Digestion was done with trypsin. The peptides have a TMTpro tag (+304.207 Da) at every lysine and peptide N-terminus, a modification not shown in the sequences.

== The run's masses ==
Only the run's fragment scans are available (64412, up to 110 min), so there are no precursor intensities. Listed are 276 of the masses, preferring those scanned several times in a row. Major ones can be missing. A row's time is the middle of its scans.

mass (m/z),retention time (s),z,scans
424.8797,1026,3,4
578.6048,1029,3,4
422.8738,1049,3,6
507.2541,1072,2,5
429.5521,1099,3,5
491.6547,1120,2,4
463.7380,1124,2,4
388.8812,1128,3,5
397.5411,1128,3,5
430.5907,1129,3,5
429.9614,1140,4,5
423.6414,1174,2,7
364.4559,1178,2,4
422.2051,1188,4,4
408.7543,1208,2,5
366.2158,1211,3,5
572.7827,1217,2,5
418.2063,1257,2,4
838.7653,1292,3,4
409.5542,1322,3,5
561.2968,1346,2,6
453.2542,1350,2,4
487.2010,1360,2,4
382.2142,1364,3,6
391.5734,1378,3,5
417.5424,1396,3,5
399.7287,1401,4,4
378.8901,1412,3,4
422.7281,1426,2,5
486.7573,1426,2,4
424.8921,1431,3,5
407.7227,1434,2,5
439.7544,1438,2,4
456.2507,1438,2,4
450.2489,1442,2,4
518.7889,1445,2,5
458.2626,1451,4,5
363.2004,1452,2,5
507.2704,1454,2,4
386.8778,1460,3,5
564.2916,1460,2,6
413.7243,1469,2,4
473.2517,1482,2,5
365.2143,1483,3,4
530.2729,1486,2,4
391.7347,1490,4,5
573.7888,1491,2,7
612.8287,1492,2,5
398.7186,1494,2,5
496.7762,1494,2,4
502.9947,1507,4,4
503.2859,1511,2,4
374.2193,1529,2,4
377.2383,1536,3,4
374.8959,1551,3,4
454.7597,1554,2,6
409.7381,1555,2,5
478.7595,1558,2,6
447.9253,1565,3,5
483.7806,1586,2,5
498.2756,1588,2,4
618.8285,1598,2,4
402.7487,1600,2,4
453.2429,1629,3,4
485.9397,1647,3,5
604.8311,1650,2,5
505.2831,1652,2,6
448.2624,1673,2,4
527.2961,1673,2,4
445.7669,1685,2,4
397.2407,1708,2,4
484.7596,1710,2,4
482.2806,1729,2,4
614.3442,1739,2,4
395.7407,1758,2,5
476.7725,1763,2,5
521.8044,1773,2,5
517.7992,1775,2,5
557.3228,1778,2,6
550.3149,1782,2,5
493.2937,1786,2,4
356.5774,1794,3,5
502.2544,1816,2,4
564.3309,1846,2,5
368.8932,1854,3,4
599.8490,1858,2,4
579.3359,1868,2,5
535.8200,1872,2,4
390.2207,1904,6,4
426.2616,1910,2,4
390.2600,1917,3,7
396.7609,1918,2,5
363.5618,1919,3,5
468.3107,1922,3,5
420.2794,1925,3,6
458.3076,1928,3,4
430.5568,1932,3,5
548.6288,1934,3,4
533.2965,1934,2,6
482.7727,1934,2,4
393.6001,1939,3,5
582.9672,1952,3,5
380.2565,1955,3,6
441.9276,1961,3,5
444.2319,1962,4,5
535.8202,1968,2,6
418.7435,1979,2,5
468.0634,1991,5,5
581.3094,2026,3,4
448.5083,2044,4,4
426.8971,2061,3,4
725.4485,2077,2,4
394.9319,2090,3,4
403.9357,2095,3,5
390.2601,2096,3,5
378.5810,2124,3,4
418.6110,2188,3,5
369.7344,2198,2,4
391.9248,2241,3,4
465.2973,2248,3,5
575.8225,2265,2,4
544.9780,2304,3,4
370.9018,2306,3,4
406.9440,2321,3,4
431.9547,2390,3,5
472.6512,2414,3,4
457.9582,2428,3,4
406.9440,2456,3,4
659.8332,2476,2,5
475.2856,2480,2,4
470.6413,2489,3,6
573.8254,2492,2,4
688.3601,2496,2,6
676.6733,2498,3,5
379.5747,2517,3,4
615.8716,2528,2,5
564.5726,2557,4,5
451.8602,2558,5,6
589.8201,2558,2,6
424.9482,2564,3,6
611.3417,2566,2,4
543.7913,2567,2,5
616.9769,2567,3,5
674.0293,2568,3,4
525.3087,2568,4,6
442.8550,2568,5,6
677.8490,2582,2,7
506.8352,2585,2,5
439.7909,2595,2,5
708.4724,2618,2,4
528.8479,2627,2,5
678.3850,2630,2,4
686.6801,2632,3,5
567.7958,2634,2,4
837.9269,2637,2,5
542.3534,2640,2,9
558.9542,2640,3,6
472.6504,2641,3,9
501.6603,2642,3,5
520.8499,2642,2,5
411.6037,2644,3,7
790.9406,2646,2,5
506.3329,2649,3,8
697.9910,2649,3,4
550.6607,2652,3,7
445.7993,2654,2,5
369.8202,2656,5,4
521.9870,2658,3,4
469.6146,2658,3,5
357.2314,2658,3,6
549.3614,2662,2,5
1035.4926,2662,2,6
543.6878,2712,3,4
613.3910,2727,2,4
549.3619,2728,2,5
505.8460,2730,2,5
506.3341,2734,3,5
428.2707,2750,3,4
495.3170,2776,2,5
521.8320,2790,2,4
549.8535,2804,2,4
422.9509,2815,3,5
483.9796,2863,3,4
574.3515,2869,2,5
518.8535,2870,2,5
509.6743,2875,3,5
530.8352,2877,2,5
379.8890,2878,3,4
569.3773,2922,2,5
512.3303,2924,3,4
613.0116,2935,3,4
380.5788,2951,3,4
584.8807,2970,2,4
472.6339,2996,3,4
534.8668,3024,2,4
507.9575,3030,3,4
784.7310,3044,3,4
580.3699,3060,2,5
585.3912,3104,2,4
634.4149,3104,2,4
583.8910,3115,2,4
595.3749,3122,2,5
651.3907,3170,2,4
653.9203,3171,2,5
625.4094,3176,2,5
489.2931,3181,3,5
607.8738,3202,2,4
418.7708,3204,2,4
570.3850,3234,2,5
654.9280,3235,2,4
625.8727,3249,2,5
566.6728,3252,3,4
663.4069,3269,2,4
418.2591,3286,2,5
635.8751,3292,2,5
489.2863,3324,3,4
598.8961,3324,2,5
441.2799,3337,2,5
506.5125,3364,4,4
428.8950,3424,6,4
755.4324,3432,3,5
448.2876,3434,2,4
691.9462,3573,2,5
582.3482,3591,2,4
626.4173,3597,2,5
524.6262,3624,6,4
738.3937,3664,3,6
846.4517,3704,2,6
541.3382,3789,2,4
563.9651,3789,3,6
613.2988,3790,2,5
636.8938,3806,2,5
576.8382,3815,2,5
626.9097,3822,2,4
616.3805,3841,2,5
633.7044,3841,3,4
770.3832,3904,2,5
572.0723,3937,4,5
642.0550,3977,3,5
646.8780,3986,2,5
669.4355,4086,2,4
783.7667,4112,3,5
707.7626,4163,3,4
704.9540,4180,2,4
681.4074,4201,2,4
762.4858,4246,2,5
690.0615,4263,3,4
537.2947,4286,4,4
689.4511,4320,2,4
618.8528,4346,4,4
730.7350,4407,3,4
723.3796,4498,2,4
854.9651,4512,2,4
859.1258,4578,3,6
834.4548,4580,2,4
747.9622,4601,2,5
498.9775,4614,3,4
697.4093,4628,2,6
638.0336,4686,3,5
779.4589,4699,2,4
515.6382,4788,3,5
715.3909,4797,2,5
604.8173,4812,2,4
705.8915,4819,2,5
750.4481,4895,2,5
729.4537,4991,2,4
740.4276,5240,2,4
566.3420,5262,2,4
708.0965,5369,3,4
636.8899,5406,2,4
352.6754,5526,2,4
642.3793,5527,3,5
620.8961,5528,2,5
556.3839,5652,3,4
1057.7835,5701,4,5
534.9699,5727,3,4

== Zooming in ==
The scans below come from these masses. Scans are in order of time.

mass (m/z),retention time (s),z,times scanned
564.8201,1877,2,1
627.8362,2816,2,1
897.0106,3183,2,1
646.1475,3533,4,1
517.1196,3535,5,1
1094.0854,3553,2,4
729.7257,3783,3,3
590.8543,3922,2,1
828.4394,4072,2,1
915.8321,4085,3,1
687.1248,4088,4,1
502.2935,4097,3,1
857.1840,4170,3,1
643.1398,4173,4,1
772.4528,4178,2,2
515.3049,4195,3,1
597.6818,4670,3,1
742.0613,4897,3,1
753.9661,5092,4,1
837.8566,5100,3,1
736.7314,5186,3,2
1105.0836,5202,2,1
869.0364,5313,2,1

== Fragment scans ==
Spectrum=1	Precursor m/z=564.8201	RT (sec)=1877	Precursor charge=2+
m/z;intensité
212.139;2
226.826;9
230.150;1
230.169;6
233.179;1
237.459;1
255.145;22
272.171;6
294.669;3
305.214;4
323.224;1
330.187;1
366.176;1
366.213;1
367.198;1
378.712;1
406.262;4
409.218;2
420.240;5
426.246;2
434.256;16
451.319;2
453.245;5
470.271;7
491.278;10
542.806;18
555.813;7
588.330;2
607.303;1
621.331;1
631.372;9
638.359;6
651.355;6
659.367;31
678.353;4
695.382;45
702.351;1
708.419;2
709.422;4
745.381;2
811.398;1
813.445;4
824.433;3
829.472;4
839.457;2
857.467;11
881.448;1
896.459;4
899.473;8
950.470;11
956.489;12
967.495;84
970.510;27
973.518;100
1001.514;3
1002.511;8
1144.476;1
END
Marked peaks: 255.145 y2-NH3; 272.171 y2; 305.214 whole tag; 367.198 internal PAPT; 406.262 a1; 434.256 b1; 453.245 y4-NH3; 470.271 y4; 491.278 b2; 555.813 prec-H2O^2; 588.330 b3; 621.331 y6-NH3; 631.372 a4; 638.359 y6; 659.367 b4; 678.353 y7-NH3; 695.382 y7; 829.472 a6; 839.457 b6-H2O; 857.467 b6
Proposed peptide: EGPAPTPR - very high, 99%

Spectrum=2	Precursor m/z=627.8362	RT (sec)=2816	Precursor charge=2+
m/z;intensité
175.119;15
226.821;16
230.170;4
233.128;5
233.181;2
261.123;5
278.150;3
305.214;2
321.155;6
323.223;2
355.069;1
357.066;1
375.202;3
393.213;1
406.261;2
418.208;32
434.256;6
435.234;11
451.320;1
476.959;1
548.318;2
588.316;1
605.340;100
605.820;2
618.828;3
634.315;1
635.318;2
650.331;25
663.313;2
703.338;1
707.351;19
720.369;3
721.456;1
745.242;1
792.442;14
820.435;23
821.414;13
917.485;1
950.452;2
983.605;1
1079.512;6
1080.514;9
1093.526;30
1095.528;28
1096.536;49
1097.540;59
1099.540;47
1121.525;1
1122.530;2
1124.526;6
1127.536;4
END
Marked peaks: 175.119 y1; 233.128 internal PY-CO; 261.123 internal PY; 305.214 whole tag; 321.155 y2-NH3; 406.261 a1; 418.208 y3-NH3; 434.256 b1; 435.234 y3; 548.318 y4; 588.316 y5-NH3; 605.340 y5; 618.828 prec-H2O^2; 650.331 b3; 703.338 y6-NH3; 707.351 b4; 720.369 y6; 792.442 a5; 820.435 b5; 821.414 y7; 917.485 b6
Proposed peptide: ETDGLPYR - very high, 99%

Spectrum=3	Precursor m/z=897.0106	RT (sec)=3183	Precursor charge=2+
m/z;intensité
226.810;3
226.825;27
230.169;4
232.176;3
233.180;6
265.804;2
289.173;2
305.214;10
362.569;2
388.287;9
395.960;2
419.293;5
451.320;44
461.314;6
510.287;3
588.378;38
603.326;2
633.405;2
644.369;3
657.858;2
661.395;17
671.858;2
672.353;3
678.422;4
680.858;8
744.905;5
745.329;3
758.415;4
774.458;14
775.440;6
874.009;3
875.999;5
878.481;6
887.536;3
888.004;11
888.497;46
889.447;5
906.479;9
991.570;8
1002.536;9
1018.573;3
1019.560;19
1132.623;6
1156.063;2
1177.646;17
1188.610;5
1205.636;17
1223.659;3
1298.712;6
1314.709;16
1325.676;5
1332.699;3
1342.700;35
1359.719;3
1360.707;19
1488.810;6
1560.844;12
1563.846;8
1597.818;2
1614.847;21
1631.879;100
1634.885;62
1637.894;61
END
Marked peaks: 305.214 whole tag; 451.320 y1; 461.314 b1; 510.287 b6^2; 588.378 y2; 603.326 b7^2; 633.405 a3; 644.369 b3-NH3; 657.858 y8-H2O^2; 661.395 b3; 671.858 b8^2; 758.415 b4-NH3; 774.458 y3; 775.440 b4; 878.481 a5; 887.536 y4; 888.004 prec-H2O^2; 888.497 prec-NH3^2; 889.447 b5-NH3; 906.479 b5; 991.570 a6; 1002.536 b6-NH3; 1018.573 y5; 1019.560 b6; 1132.623 y6; 1177.646 a7; 1188.610 b7-NH3; 1205.636 b7; 1314.709 a8; 1325.676 b8-NH3; 1332.699 y8; 1342.700 b8
Proposed peptide: RAENMLWHK - very high, 99%

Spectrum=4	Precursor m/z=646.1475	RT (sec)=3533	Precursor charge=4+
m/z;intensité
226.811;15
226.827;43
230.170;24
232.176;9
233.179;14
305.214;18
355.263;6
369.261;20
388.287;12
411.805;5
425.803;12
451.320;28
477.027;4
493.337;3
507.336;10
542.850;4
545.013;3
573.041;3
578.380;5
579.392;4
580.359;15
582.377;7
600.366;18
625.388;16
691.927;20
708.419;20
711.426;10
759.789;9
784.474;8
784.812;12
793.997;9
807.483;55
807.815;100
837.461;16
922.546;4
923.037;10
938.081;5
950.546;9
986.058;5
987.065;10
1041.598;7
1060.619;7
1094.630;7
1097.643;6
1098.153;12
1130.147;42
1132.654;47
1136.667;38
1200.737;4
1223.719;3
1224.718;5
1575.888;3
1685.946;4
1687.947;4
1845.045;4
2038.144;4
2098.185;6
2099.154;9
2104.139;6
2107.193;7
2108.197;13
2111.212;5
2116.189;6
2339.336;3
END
Marked peaks: 305.214 whole tag; 369.261 b1^2; 425.803 b2^2; 451.320 y1; 507.336 b3^2; 542.850 b4^2; 580.359 y2; 582.377 b7^3; 600.366 b5^2; 625.388 b8^3; 691.927 y6^2; 708.419 y3; 837.461 y4; 923.037 y10^2; 950.546 y5; 1845.045 y10
Proposed peptide: KIYADKLEQEK - very high, 99%

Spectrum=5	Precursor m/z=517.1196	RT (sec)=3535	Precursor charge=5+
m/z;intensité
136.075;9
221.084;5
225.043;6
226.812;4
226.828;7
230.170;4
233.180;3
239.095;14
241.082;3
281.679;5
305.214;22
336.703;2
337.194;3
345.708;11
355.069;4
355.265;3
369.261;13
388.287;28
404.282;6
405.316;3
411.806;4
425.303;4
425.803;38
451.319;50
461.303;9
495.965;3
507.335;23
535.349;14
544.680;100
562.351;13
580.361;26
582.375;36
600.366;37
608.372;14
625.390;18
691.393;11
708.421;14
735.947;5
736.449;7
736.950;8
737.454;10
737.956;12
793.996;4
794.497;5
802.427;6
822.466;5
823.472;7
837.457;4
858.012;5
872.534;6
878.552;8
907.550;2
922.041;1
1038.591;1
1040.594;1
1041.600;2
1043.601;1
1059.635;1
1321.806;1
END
The same neutral mass as scan 4, at another charge and at about the same time. The peaks in common include that scan's b3^2, b5^2, b7^3, b8^3, y1, y2, y3 and y4.
Marked peaks: 136.075 immonium Y; 281.679 y2-H2O^2; 305.214 whole tag; 345.708 y3-H2O^2; 369.261 b1^2; 425.803 b2^2; 451.319 y1; 507.335 b3^2; 544.680 b6^3; 562.351 y2-H2O; 580.361 y2; 582.375 b7^3; 600.366 b5^2; 625.390 b8^3; 691.393 y3-NH3; 708.421 y3; 837.457 y4
Proposed peptide: KIYADKLEQEK - very high, 99%

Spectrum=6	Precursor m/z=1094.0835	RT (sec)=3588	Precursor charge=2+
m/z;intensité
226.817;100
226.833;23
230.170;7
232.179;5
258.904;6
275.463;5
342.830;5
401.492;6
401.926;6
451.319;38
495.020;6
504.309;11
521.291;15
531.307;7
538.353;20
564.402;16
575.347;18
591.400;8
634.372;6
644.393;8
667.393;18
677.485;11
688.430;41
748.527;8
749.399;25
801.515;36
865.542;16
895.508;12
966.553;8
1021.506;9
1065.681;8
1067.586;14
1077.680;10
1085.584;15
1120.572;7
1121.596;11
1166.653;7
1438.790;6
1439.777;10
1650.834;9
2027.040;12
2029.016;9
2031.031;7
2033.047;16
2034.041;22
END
Marked peaks: 451.319 y1; 521.291 b2; 538.353 y2; 634.372 b3; 667.393 y3; 749.399 b4; 895.508 y5; 966.553 y6; 1021.506 b7; 1067.586 y7; 1085.584 prec-NH3^2; 1120.572 b8; 1166.653 y8; 1438.790 y11
Proposed peptide: SELDNGTVTAEVESK - very high, 99%

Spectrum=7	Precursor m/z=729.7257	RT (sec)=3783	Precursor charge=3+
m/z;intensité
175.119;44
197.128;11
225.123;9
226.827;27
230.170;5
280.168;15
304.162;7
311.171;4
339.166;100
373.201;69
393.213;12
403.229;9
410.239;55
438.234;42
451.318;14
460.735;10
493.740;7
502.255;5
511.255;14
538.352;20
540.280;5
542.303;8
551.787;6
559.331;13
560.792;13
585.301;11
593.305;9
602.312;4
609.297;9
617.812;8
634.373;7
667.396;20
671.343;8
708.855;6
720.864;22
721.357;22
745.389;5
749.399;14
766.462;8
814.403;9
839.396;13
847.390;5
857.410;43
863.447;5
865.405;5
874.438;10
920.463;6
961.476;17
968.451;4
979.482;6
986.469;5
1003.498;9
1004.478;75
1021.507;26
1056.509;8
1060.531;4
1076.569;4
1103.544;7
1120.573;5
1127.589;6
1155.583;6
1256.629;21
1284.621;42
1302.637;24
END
The same neutral mass as scan 6, in a different charge state, but 3 min later. The peaks in common include that scan's b3, b4, b7, b8, y1, y2 and y3.
Marked peaks: 451.318 y1; 538.352 y2; 634.373 b3; 667.396 y3; 749.399 b4; 766.462 y4; 863.447 b5; 920.463 b6; 1003.498 b7-H2O; 1004.478 b7-NH3; 1021.507 b7; 1103.544 b8-NH3; 1120.573 b8
Proposed peptide: SELDNGTVTAEVESK - very high, 99%

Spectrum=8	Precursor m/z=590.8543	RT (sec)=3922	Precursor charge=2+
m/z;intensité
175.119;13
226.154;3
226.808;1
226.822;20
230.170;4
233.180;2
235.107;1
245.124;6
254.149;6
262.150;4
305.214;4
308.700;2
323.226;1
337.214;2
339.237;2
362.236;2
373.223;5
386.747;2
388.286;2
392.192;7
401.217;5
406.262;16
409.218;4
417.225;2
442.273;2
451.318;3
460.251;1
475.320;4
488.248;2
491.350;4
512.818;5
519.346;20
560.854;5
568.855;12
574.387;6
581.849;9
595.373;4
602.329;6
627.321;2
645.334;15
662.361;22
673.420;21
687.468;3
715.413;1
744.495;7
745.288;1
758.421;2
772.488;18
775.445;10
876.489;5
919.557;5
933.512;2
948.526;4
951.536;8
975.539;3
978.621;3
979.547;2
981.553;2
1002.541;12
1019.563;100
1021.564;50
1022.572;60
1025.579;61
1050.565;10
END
Marked peaks: 175.119 y1; 245.124 y2-NH3; 254.149 internal PGV; 262.150 y2; 305.214 whole tag; 392.192 y3-NH3; 401.217 internal PGVF; 406.262 b1; 409.218 y3; 488.248 internal PGVFS; 491.350 a2; 519.346 b2; 581.849 prec-H2O^2; 645.334 y6-NH3; 662.361 y6; 673.420 b4; 744.495 a5; 758.421 y7-NH3; 772.488 b5; 775.445 y7; 919.557 b6
Proposed peptide: TLPGVFSR - very high, 99%

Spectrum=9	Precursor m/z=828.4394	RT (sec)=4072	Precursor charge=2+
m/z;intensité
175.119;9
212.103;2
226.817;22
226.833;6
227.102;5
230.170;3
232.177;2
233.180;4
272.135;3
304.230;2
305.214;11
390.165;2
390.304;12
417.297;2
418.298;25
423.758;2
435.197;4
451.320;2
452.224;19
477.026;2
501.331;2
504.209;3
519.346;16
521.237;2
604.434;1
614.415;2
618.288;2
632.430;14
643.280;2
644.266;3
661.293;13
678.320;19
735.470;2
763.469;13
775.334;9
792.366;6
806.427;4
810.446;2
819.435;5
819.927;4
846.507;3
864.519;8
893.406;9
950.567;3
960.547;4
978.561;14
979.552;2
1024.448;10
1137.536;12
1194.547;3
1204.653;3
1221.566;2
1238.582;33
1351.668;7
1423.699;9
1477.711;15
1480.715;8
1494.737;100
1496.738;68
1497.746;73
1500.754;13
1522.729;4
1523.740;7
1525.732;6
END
Marked peaks: 175.119 y1; 212.103 internal NP; 227.102 internal PE; 272.135 y2-NH3; 305.214 whole tag; 390.165 internal PEY; 390.304 a1; 418.298 b1; 435.197 y3-NH3; 452.224 y3; 501.331 b2-H2O; 504.209 internal NPEY; 519.346 b2; 604.434 a3; 614.415 b3-H2O; 632.430 b3; 661.293 y5-NH3; 678.320 y5; 735.470 a4; 763.469 b4; 775.334 y6-NH3; 792.366 y6; 819.435 prec-H2O^2; 819.927 prec-NH3^2; 846.507 b5-H2O; 864.519 b5; 893.406 y7; 950.567 a6; 960.547 b6-H2O; 978.561 b6; 1024.448 y8; 1137.536 y9; 1204.653 b8; 1221.566 y10-NH3; 1238.582 y10
Proposed peptide: LTLMTNPEYNR - very high, 99%

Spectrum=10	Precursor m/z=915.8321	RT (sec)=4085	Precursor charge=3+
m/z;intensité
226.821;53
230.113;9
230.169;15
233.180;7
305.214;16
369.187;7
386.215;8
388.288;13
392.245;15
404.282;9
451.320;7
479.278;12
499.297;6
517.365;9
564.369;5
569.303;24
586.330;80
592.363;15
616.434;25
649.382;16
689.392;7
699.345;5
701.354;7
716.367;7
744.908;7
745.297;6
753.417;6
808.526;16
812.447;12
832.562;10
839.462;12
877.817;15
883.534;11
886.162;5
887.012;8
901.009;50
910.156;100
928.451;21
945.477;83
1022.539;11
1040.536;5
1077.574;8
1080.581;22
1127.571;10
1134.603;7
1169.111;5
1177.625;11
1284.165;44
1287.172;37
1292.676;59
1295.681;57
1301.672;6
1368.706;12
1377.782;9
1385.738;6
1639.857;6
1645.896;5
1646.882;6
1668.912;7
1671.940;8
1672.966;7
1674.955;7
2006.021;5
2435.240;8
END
Marked peaks: 230.113 y2; 305.214 whole tag; 369.187 y3-NH3; 386.215 y3; 392.245 b1; 479.278 b2; 499.297 y4; 564.369 a3; 569.303 y5-NH3; 586.330 y5; 592.363 b3; 649.382 b4; 689.392 y9^2; 701.354 y6; 716.367 internal PFDSIR; 744.908 y10-NH3^2; 753.417 y10^2; 812.447 b5; 901.009 b12^2; 910.156 prec-NH3^3; 928.451 y8-NH3; 945.477 y8; 1040.536 b8; 1077.574 y17^2; 1080.581 b15^2; 1127.571 b9; 1169.111 y19-NH3^2; 1177.625 y19^2; 1368.706 b11; 1377.782 y9
Proposed peptide: SSLGYNGGSLQKPFDSIRPN - very high, 99%

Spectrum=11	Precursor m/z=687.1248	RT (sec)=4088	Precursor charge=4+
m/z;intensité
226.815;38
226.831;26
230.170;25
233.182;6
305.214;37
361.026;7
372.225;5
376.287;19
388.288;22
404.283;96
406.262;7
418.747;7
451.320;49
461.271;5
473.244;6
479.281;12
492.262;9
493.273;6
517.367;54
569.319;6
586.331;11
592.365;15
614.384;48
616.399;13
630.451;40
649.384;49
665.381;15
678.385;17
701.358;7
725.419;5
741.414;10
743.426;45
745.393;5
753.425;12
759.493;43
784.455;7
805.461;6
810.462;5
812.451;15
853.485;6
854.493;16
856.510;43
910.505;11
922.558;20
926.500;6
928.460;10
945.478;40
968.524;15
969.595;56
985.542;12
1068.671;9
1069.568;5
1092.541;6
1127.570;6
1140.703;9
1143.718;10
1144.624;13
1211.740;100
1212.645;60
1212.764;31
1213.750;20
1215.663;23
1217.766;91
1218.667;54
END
Same neutral mass as scan 10, at another charge and at about the same time. The peaks in common include that scan's b3, b4, b5, b9, y5, y6, y8 and y10^2.
Marked peaks: 305.214 whole tag; 461.271 b2-H2O; 473.244 y8^2; 479.281 b2; 569.319 y12^3; 586.331 y5; 592.365 b3; 649.384 b4; 701.358 y6; 753.425 y10^2; 784.455 a5; 812.451 b5; 853.485 y12^2; 910.505 y14^2; 926.500 b6; 928.460 y8-NH3; 945.478 y8; 1127.570 b9
Proposed peptide: SSLGYNGGSLQKPFDSIRPN - high, 90%

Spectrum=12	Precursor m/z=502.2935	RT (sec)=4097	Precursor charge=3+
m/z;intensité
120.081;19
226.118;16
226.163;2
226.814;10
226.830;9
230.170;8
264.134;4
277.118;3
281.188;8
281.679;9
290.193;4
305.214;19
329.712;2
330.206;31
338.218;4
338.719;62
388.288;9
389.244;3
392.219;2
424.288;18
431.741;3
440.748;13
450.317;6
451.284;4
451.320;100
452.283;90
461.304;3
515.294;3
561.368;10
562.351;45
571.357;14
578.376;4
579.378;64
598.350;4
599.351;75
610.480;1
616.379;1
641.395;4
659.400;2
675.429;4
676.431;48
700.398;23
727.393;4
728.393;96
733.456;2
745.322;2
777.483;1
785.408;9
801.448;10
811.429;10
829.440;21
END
Marked peaks: 120.081 immonium F; 226.118 internal PQ; 226.163 y1^2; 277.118 internal FE; 281.679 y2-NH3^2; 290.193 y2^2; 305.214 whole tag; 330.206 y3-NH3^2; 338.719 y3^2; 389.244 y4^2; 424.288 a1; 451.320 y1; 452.283 b1; 561.368 y2-H2O; 562.351 y2-NH3; 571.357 a2; 579.378 y2; 599.351 b2; 659.400 y3-NH3; 676.431 y3; 700.398 a3; 728.393 b3; 777.483 y4; 801.448 a4; 811.429 b4-H2O; 829.440 b4
Proposed peptide: FFETPQK - very high, 99%

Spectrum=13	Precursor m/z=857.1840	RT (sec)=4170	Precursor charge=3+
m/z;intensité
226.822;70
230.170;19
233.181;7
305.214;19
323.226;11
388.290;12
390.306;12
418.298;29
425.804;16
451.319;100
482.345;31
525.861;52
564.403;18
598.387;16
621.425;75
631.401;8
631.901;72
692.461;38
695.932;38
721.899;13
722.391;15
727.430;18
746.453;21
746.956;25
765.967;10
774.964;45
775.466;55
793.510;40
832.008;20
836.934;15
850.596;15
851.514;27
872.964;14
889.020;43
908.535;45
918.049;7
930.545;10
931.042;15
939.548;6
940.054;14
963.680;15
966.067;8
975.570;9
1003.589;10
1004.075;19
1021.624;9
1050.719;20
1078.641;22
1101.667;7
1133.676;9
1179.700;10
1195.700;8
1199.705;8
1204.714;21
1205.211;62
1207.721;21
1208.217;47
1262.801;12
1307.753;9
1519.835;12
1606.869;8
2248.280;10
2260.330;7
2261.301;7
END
Marked peaks: 305.214 whole tag; 390.306 a1; 418.298 b1; 425.804 b2^2; 451.319 y1; 482.345 b3^2; 525.861 b4^2; 564.403 y2; 621.425 y3; 631.901 b6^2; 692.461 y4; 695.932 b7^2; 746.453 b8^2; 746.956 b8^2 13C; 765.967 b9-H2O^2; 774.964 b9^2; 775.466 b9^2 13C; 793.510 y5; 850.596 b2; 851.514 prec-NH3^3; 889.020 b11^2; 908.535 y6; 930.545 b12-H2O^2; 931.042 b12-NH3^2; 939.548 b12^2; 940.054 b12^2 13C; 963.680 b3; 966.067 b13-H2O^2; 1021.624 y7; 1050.719 b4; 1078.641 y8; 1179.700 y9; 1262.801 b6; 1307.753 y10; 1519.835 y12; 1606.869 y13
Proposed peptide: IKISPDQTGIDTAGIK - very high, 99%

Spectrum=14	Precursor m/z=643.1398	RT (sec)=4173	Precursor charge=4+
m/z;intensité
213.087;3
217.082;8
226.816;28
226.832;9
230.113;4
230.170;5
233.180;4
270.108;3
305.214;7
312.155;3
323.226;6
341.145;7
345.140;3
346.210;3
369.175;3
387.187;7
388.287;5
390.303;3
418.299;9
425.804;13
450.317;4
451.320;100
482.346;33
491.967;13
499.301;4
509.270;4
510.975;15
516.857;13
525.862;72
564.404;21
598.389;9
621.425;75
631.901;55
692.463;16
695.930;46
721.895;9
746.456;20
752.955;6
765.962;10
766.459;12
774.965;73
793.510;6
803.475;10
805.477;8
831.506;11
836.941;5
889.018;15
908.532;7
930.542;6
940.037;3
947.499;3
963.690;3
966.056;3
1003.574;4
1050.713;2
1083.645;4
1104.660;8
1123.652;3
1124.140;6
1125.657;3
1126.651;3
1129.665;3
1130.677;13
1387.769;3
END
Same neutral mass as scan 13, in a different charge state and at about the same time. The peaks in common include that scan's b9^2, b11^2, y1, y2, y3, y4, y5 and y6.
Marked peaks: 213.087 internal PD; 217.082 internal DT; 230.113 internal QT; 305.214 whole tag; 341.145 internal PDQ; 345.140 internal DQT; 387.187 internal TGID; 390.303 a1; 418.299 b1; 425.804 b2^2; 451.320 y1; 482.346 b3^2; 516.857 b4-H2O^2; 525.862 b4^2; 564.404 y2; 621.425 y3; 631.901 b6^2; 692.463 y4; 695.930 b7^2; 746.456 b8^2; 765.962 b9-H2O^2; 766.459 b9-NH3^2; 774.965 b9^2; 793.510 y5; 831.506 b10^2; 889.018 b11^2; 908.532 y6; 930.542 b12-H2O^2; 963.690 b3; 966.056 b13-H2O^2; 1003.574 b14^2; 1050.713 b4
Proposed peptide: IKISPDQTGIDTAGIK - very high, 99%

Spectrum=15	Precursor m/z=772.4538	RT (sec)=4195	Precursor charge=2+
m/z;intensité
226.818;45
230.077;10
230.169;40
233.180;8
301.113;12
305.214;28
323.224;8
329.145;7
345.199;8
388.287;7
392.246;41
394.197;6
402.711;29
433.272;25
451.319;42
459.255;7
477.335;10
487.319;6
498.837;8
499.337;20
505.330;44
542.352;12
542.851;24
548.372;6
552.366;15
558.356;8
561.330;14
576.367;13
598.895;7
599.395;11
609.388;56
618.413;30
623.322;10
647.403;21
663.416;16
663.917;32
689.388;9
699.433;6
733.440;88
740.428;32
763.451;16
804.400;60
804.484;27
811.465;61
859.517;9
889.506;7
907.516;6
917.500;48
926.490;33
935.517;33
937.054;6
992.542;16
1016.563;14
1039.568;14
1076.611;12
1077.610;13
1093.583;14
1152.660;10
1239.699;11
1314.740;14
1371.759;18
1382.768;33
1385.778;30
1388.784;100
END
Marked peaks: 305.214 whole tag; 392.246 b1; 451.319 y1; 477.335 a2; 487.319 b2-H2O; 505.330 b2; 552.366 y2; 609.388 y3; 618.413 b3; 733.440 b4; 740.428 y4; 763.451 prec-H2O^2; 804.484 b5; 811.465 y5; 907.516 a6; 917.500 b6-H2O; 926.490 y6; 935.517 b6; 992.542 b7; 1039.568 y7; 1093.583 b8; 1152.660 y8
Proposed peptide: SLIDAMGTK - very high, 99%

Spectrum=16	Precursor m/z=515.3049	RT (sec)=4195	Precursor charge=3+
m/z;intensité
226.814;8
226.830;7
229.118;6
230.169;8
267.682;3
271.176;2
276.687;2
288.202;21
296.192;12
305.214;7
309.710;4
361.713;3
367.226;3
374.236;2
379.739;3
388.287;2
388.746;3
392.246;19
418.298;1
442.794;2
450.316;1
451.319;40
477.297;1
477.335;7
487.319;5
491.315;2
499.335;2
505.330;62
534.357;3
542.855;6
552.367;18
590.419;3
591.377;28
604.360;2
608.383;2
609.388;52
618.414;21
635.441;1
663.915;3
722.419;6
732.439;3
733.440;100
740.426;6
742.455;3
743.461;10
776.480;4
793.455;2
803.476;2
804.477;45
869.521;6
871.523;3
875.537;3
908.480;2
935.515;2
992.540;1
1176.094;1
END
Same neutral mass as scan 15, at another charge and at about the same time. Shared peaks include scan 15's b4, b5, b6, b7, y1, y2, y3 and y4.
Marked peaks: 229.118 internal ID; 267.682 y2-H2O^2; 276.687 y2^2; 296.192 y3-H2O^2; 305.214 whole tag; 361.713 y4-H2O^2; 392.246 b1; 451.319 y1; 477.335 a2; 487.319 b2-H2O; 505.330 b2; 534.357 y2-H2O; 552.367 y2; 590.419 a3; 591.377 y3-H2O; 609.388 y3; 618.414 b3; 722.419 y4-H2O; 733.440 b4; 740.426 y4; 776.480 a5; 793.455 y5-H2O; 804.477 b5; 908.480 y6-H2O; 935.515 b6; 992.540 b7
Proposed peptide: SLIDAMGTK - very high, 99%

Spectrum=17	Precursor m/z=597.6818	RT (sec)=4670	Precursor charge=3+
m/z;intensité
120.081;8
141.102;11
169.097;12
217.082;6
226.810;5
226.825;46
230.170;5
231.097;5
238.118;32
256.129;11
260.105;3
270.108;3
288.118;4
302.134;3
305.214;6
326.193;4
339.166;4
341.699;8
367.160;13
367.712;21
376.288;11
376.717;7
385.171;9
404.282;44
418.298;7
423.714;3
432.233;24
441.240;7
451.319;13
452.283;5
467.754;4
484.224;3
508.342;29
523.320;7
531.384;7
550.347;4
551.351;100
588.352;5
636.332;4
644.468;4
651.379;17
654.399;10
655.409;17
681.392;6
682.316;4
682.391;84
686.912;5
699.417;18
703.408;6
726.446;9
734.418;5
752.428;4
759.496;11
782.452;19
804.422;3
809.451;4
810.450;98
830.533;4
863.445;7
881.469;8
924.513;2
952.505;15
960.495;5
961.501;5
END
Marked peaks: 120.081 immonium F; 305.214 whole tag; 451.319 y1; 452.283 b1; 508.342 y2; 523.320 b2; 651.379 b3; 655.409 y3; 726.446 y4; 734.418 b4-H2O; 752.428 b4; 881.469 b5; 924.513 a6; 952.505 b6
Proposed peptide: FAQTEALAFGK - very high, 99%

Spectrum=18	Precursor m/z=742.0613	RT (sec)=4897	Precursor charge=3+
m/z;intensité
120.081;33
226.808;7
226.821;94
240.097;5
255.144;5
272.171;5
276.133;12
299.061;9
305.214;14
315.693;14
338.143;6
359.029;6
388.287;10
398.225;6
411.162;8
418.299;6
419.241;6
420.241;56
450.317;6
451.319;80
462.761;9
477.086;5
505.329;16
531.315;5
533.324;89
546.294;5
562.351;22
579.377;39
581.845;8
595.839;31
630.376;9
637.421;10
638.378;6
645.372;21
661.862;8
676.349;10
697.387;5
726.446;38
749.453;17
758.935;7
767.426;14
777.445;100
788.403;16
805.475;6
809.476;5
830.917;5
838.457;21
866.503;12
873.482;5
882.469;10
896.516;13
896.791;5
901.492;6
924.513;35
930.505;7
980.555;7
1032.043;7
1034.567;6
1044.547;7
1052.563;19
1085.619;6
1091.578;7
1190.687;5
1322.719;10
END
Marked peaks: 120.081 immonium F; 276.133 internal FQ; 305.214 whole tag; 420.241 b1; 451.319 y1; 505.329 a2; 533.324 b2; 562.351 y2-NH3; 579.377 y2; 630.376 b3; 726.446 y3; 749.453 a4; 777.445 b4; 866.503 y5-CH4SO; 873.482 y4; 896.516 a5; 924.513 b5; 930.505 y5; 1034.567 b6-H2O; 1044.547 y6; 1052.563 b6
Proposed peptide: DIPFFQQNGM[+15.9949]FQK - very high, 99%

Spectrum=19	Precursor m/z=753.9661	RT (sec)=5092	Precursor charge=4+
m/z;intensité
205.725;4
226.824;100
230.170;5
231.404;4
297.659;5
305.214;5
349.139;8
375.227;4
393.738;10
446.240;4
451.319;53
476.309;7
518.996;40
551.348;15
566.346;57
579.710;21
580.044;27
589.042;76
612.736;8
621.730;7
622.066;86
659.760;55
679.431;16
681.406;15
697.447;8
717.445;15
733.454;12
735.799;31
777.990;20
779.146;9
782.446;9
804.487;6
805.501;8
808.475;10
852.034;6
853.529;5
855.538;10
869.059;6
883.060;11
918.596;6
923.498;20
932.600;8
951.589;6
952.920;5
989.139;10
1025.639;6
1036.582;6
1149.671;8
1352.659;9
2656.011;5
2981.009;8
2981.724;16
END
Marked peaks: 305.214 whole tag; 451.319 y1; 476.309 b3^2; 518.996 b6^3; 551.348 b7^3; 566.346 y2; 589.042 b8^3; 622.066 b9^3; 659.760 b10^3; 679.431 y3; 735.799 b12^3; 777.990 b6^2; 808.475 y4; 883.060 b8^2; 923.498 y5; 932.600 b9^2; 989.139 b10^2; 1036.582 y6; 1149.671 y7
Proposed peptide: KVDKGNPLVLLDEIDK - very high, 99%

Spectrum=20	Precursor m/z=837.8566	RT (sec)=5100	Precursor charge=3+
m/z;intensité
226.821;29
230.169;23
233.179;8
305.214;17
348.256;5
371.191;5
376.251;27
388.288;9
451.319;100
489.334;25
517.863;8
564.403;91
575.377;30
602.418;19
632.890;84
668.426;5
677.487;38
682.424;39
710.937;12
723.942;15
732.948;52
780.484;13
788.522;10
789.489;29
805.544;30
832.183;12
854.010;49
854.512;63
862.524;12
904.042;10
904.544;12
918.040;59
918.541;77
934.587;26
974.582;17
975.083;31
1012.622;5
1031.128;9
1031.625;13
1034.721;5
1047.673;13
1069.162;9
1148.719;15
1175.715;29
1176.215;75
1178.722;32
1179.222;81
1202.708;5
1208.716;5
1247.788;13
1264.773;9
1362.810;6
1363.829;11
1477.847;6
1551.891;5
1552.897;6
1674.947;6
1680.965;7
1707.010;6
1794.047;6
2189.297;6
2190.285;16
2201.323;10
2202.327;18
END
Marked peaks: 305.214 whole tag; 348.256 a1; 371.191 internal LEQ; 376.251 b1; 451.319 y1; 489.334 b2; 517.863 b4^2; 564.403 y2; 575.377 b5^2; 602.418 b3; 632.890 b6^2; 677.487 y3; 682.424 b7^2; 723.942 b8-H2O^2; 732.948 b8^2; 780.484 b9-H2O^2; 788.522 y4-NH3; 789.489 b9^2; 805.544 y4; 832.183 prec-NH3^3; 854.010 b10^2; 854.512 b10^2 13C; 918.040 b11^2; 918.541 b11^2 13C; 934.587 y5; 974.582 b12^2; 975.083 b12^2 13C; 1031.128 b13^2; 1031.625 b13^2 13C; 1034.721 b4; 1047.673 y6; 1148.719 y7; 1247.788 y8; 1264.773 b6; 1362.810 y9; 1477.847 y10; 1707.010 b10
Proposed peptide: ALLKDDVTLEQIIK - very high, 99%

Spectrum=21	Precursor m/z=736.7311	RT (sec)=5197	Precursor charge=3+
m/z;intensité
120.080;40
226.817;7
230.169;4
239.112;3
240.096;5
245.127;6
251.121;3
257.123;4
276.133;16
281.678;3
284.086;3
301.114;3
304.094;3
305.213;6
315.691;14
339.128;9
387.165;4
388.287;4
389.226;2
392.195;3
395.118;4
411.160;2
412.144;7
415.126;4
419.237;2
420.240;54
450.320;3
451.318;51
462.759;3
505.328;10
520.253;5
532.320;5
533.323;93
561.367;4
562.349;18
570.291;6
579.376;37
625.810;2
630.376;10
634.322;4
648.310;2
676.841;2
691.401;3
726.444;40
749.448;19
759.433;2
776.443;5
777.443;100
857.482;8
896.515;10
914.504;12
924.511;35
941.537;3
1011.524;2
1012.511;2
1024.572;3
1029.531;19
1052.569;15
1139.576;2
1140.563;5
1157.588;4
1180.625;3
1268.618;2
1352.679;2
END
Relative to scan 18, this peptide measures about 15.99 Da lighter. Shared peaks include scan 18's b2, b3, b4, b5, b6, y1, y2 and y3. Moved by the same mass: that scan's y4 to 857.482, y5 to 914.504.
Marked peaks: 120.080 immonium F; 245.127 internal PF; 257.123 internal QQ; 276.133 internal FQ; 281.678 y2-NH3^2; 305.213 whole tag; 392.195 internal PFF; 420.240 b1; 451.318 y1; 505.328 a2; 520.253 internal PFFQ; 533.323 b2; 561.367 y2-H2O; 562.349 y2-NH3; 570.291 y7-NH3^2; 579.376 y2; 630.376 b3; 634.322 y8-NH3^2; 648.310 internal PFFQQ; 726.444 y3; 749.448 a4; 759.433 b4-H2O; 777.443 b4; 857.482 y4; 896.515 a5; 914.504 y5; 924.511 b5; 1011.524 y6-NH3; 1024.572 a6; 1052.569 b6; 1139.576 y7-NH3; 1180.625 b7
Proposed peptide: DIPFFQQNGMFQK - very high, 99%

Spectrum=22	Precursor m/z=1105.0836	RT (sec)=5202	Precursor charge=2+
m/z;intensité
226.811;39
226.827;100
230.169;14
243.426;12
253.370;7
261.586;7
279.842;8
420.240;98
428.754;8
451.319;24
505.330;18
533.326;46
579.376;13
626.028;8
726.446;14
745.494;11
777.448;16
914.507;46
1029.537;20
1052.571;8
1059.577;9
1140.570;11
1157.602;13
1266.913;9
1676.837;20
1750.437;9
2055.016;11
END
Against scan 21, this peptide measures about 0.98 Da heavier. The peaks in common include scan 21's b1, b2, b4, b6, y1, y2, y3 and y5.
Marked peaks: 420.240 b1; 451.319 y1; 505.330 a2; 533.326 b2; 579.376 y2; 726.446 y3; 777.448 b4; 914.507 y5; 1029.537 y6; 1052.571 b6; 1140.570 y7-NH3; 1157.602 y7; 1676.837 y11
Proposed peptide: DIPFFQQN[+0.9840]GMFQK - very high, 99%

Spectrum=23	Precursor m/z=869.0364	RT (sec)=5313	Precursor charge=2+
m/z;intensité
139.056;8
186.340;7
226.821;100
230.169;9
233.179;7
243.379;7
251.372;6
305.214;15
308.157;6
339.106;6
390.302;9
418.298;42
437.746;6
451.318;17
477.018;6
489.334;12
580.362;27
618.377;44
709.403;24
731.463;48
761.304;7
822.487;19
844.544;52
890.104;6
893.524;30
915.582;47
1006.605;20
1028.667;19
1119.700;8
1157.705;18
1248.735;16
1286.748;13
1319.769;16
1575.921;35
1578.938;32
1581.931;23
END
Marked peaks: 305.214 whole tag; 390.302 a1; 418.298 b1; 451.318 y1; 489.334 b2; 580.362 y2; 618.377 b3; 709.403 y3; 731.463 b4; 822.487 y4; 844.544 b5; 893.524 y5; 915.582 b6; 1006.605 y6; 1028.667 b7; 1119.700 y7; 1157.705 b8; 1248.735 y8; 1286.748 b9; 1319.769 y9
Proposed peptide: LAELLALEEK - very high, 99%

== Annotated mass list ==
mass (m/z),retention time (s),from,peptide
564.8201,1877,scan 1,EGPAPTPR
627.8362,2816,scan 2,ETDGLPYR
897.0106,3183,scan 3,RAENMLWHK
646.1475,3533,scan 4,KIYADKLEQEK
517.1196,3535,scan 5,KIYADKLEQEK
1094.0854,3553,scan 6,SELDNGTVTAEVESK
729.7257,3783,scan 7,SELDNGTVTAEVESK
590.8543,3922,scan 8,TLPGVFSR
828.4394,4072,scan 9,LTLMTNPEYNR
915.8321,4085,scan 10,SSLGYNGGSLQKPFDSIRPN
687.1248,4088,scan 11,SSLGYNGGSLQKPFDSIRPN
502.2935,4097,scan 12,FFETPQK
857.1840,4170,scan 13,IKISPDQTGIDTAGIK
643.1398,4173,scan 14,IKISPDQTGIDTAGIK
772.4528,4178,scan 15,SLIDAMGTK
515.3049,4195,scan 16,SLIDAMGTK
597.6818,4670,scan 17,FAQTEALAFGK
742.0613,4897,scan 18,DIPFFQQNGM[+15.9949]FQK
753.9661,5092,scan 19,KVDKGNPLVLLDEIDK
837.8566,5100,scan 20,ALLKDDVTLEQIIK
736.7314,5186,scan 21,DIPFFQQNGMFQK
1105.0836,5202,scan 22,DIPFFQQN[+0.9840]GMFQK
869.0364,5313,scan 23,LAELLALEEK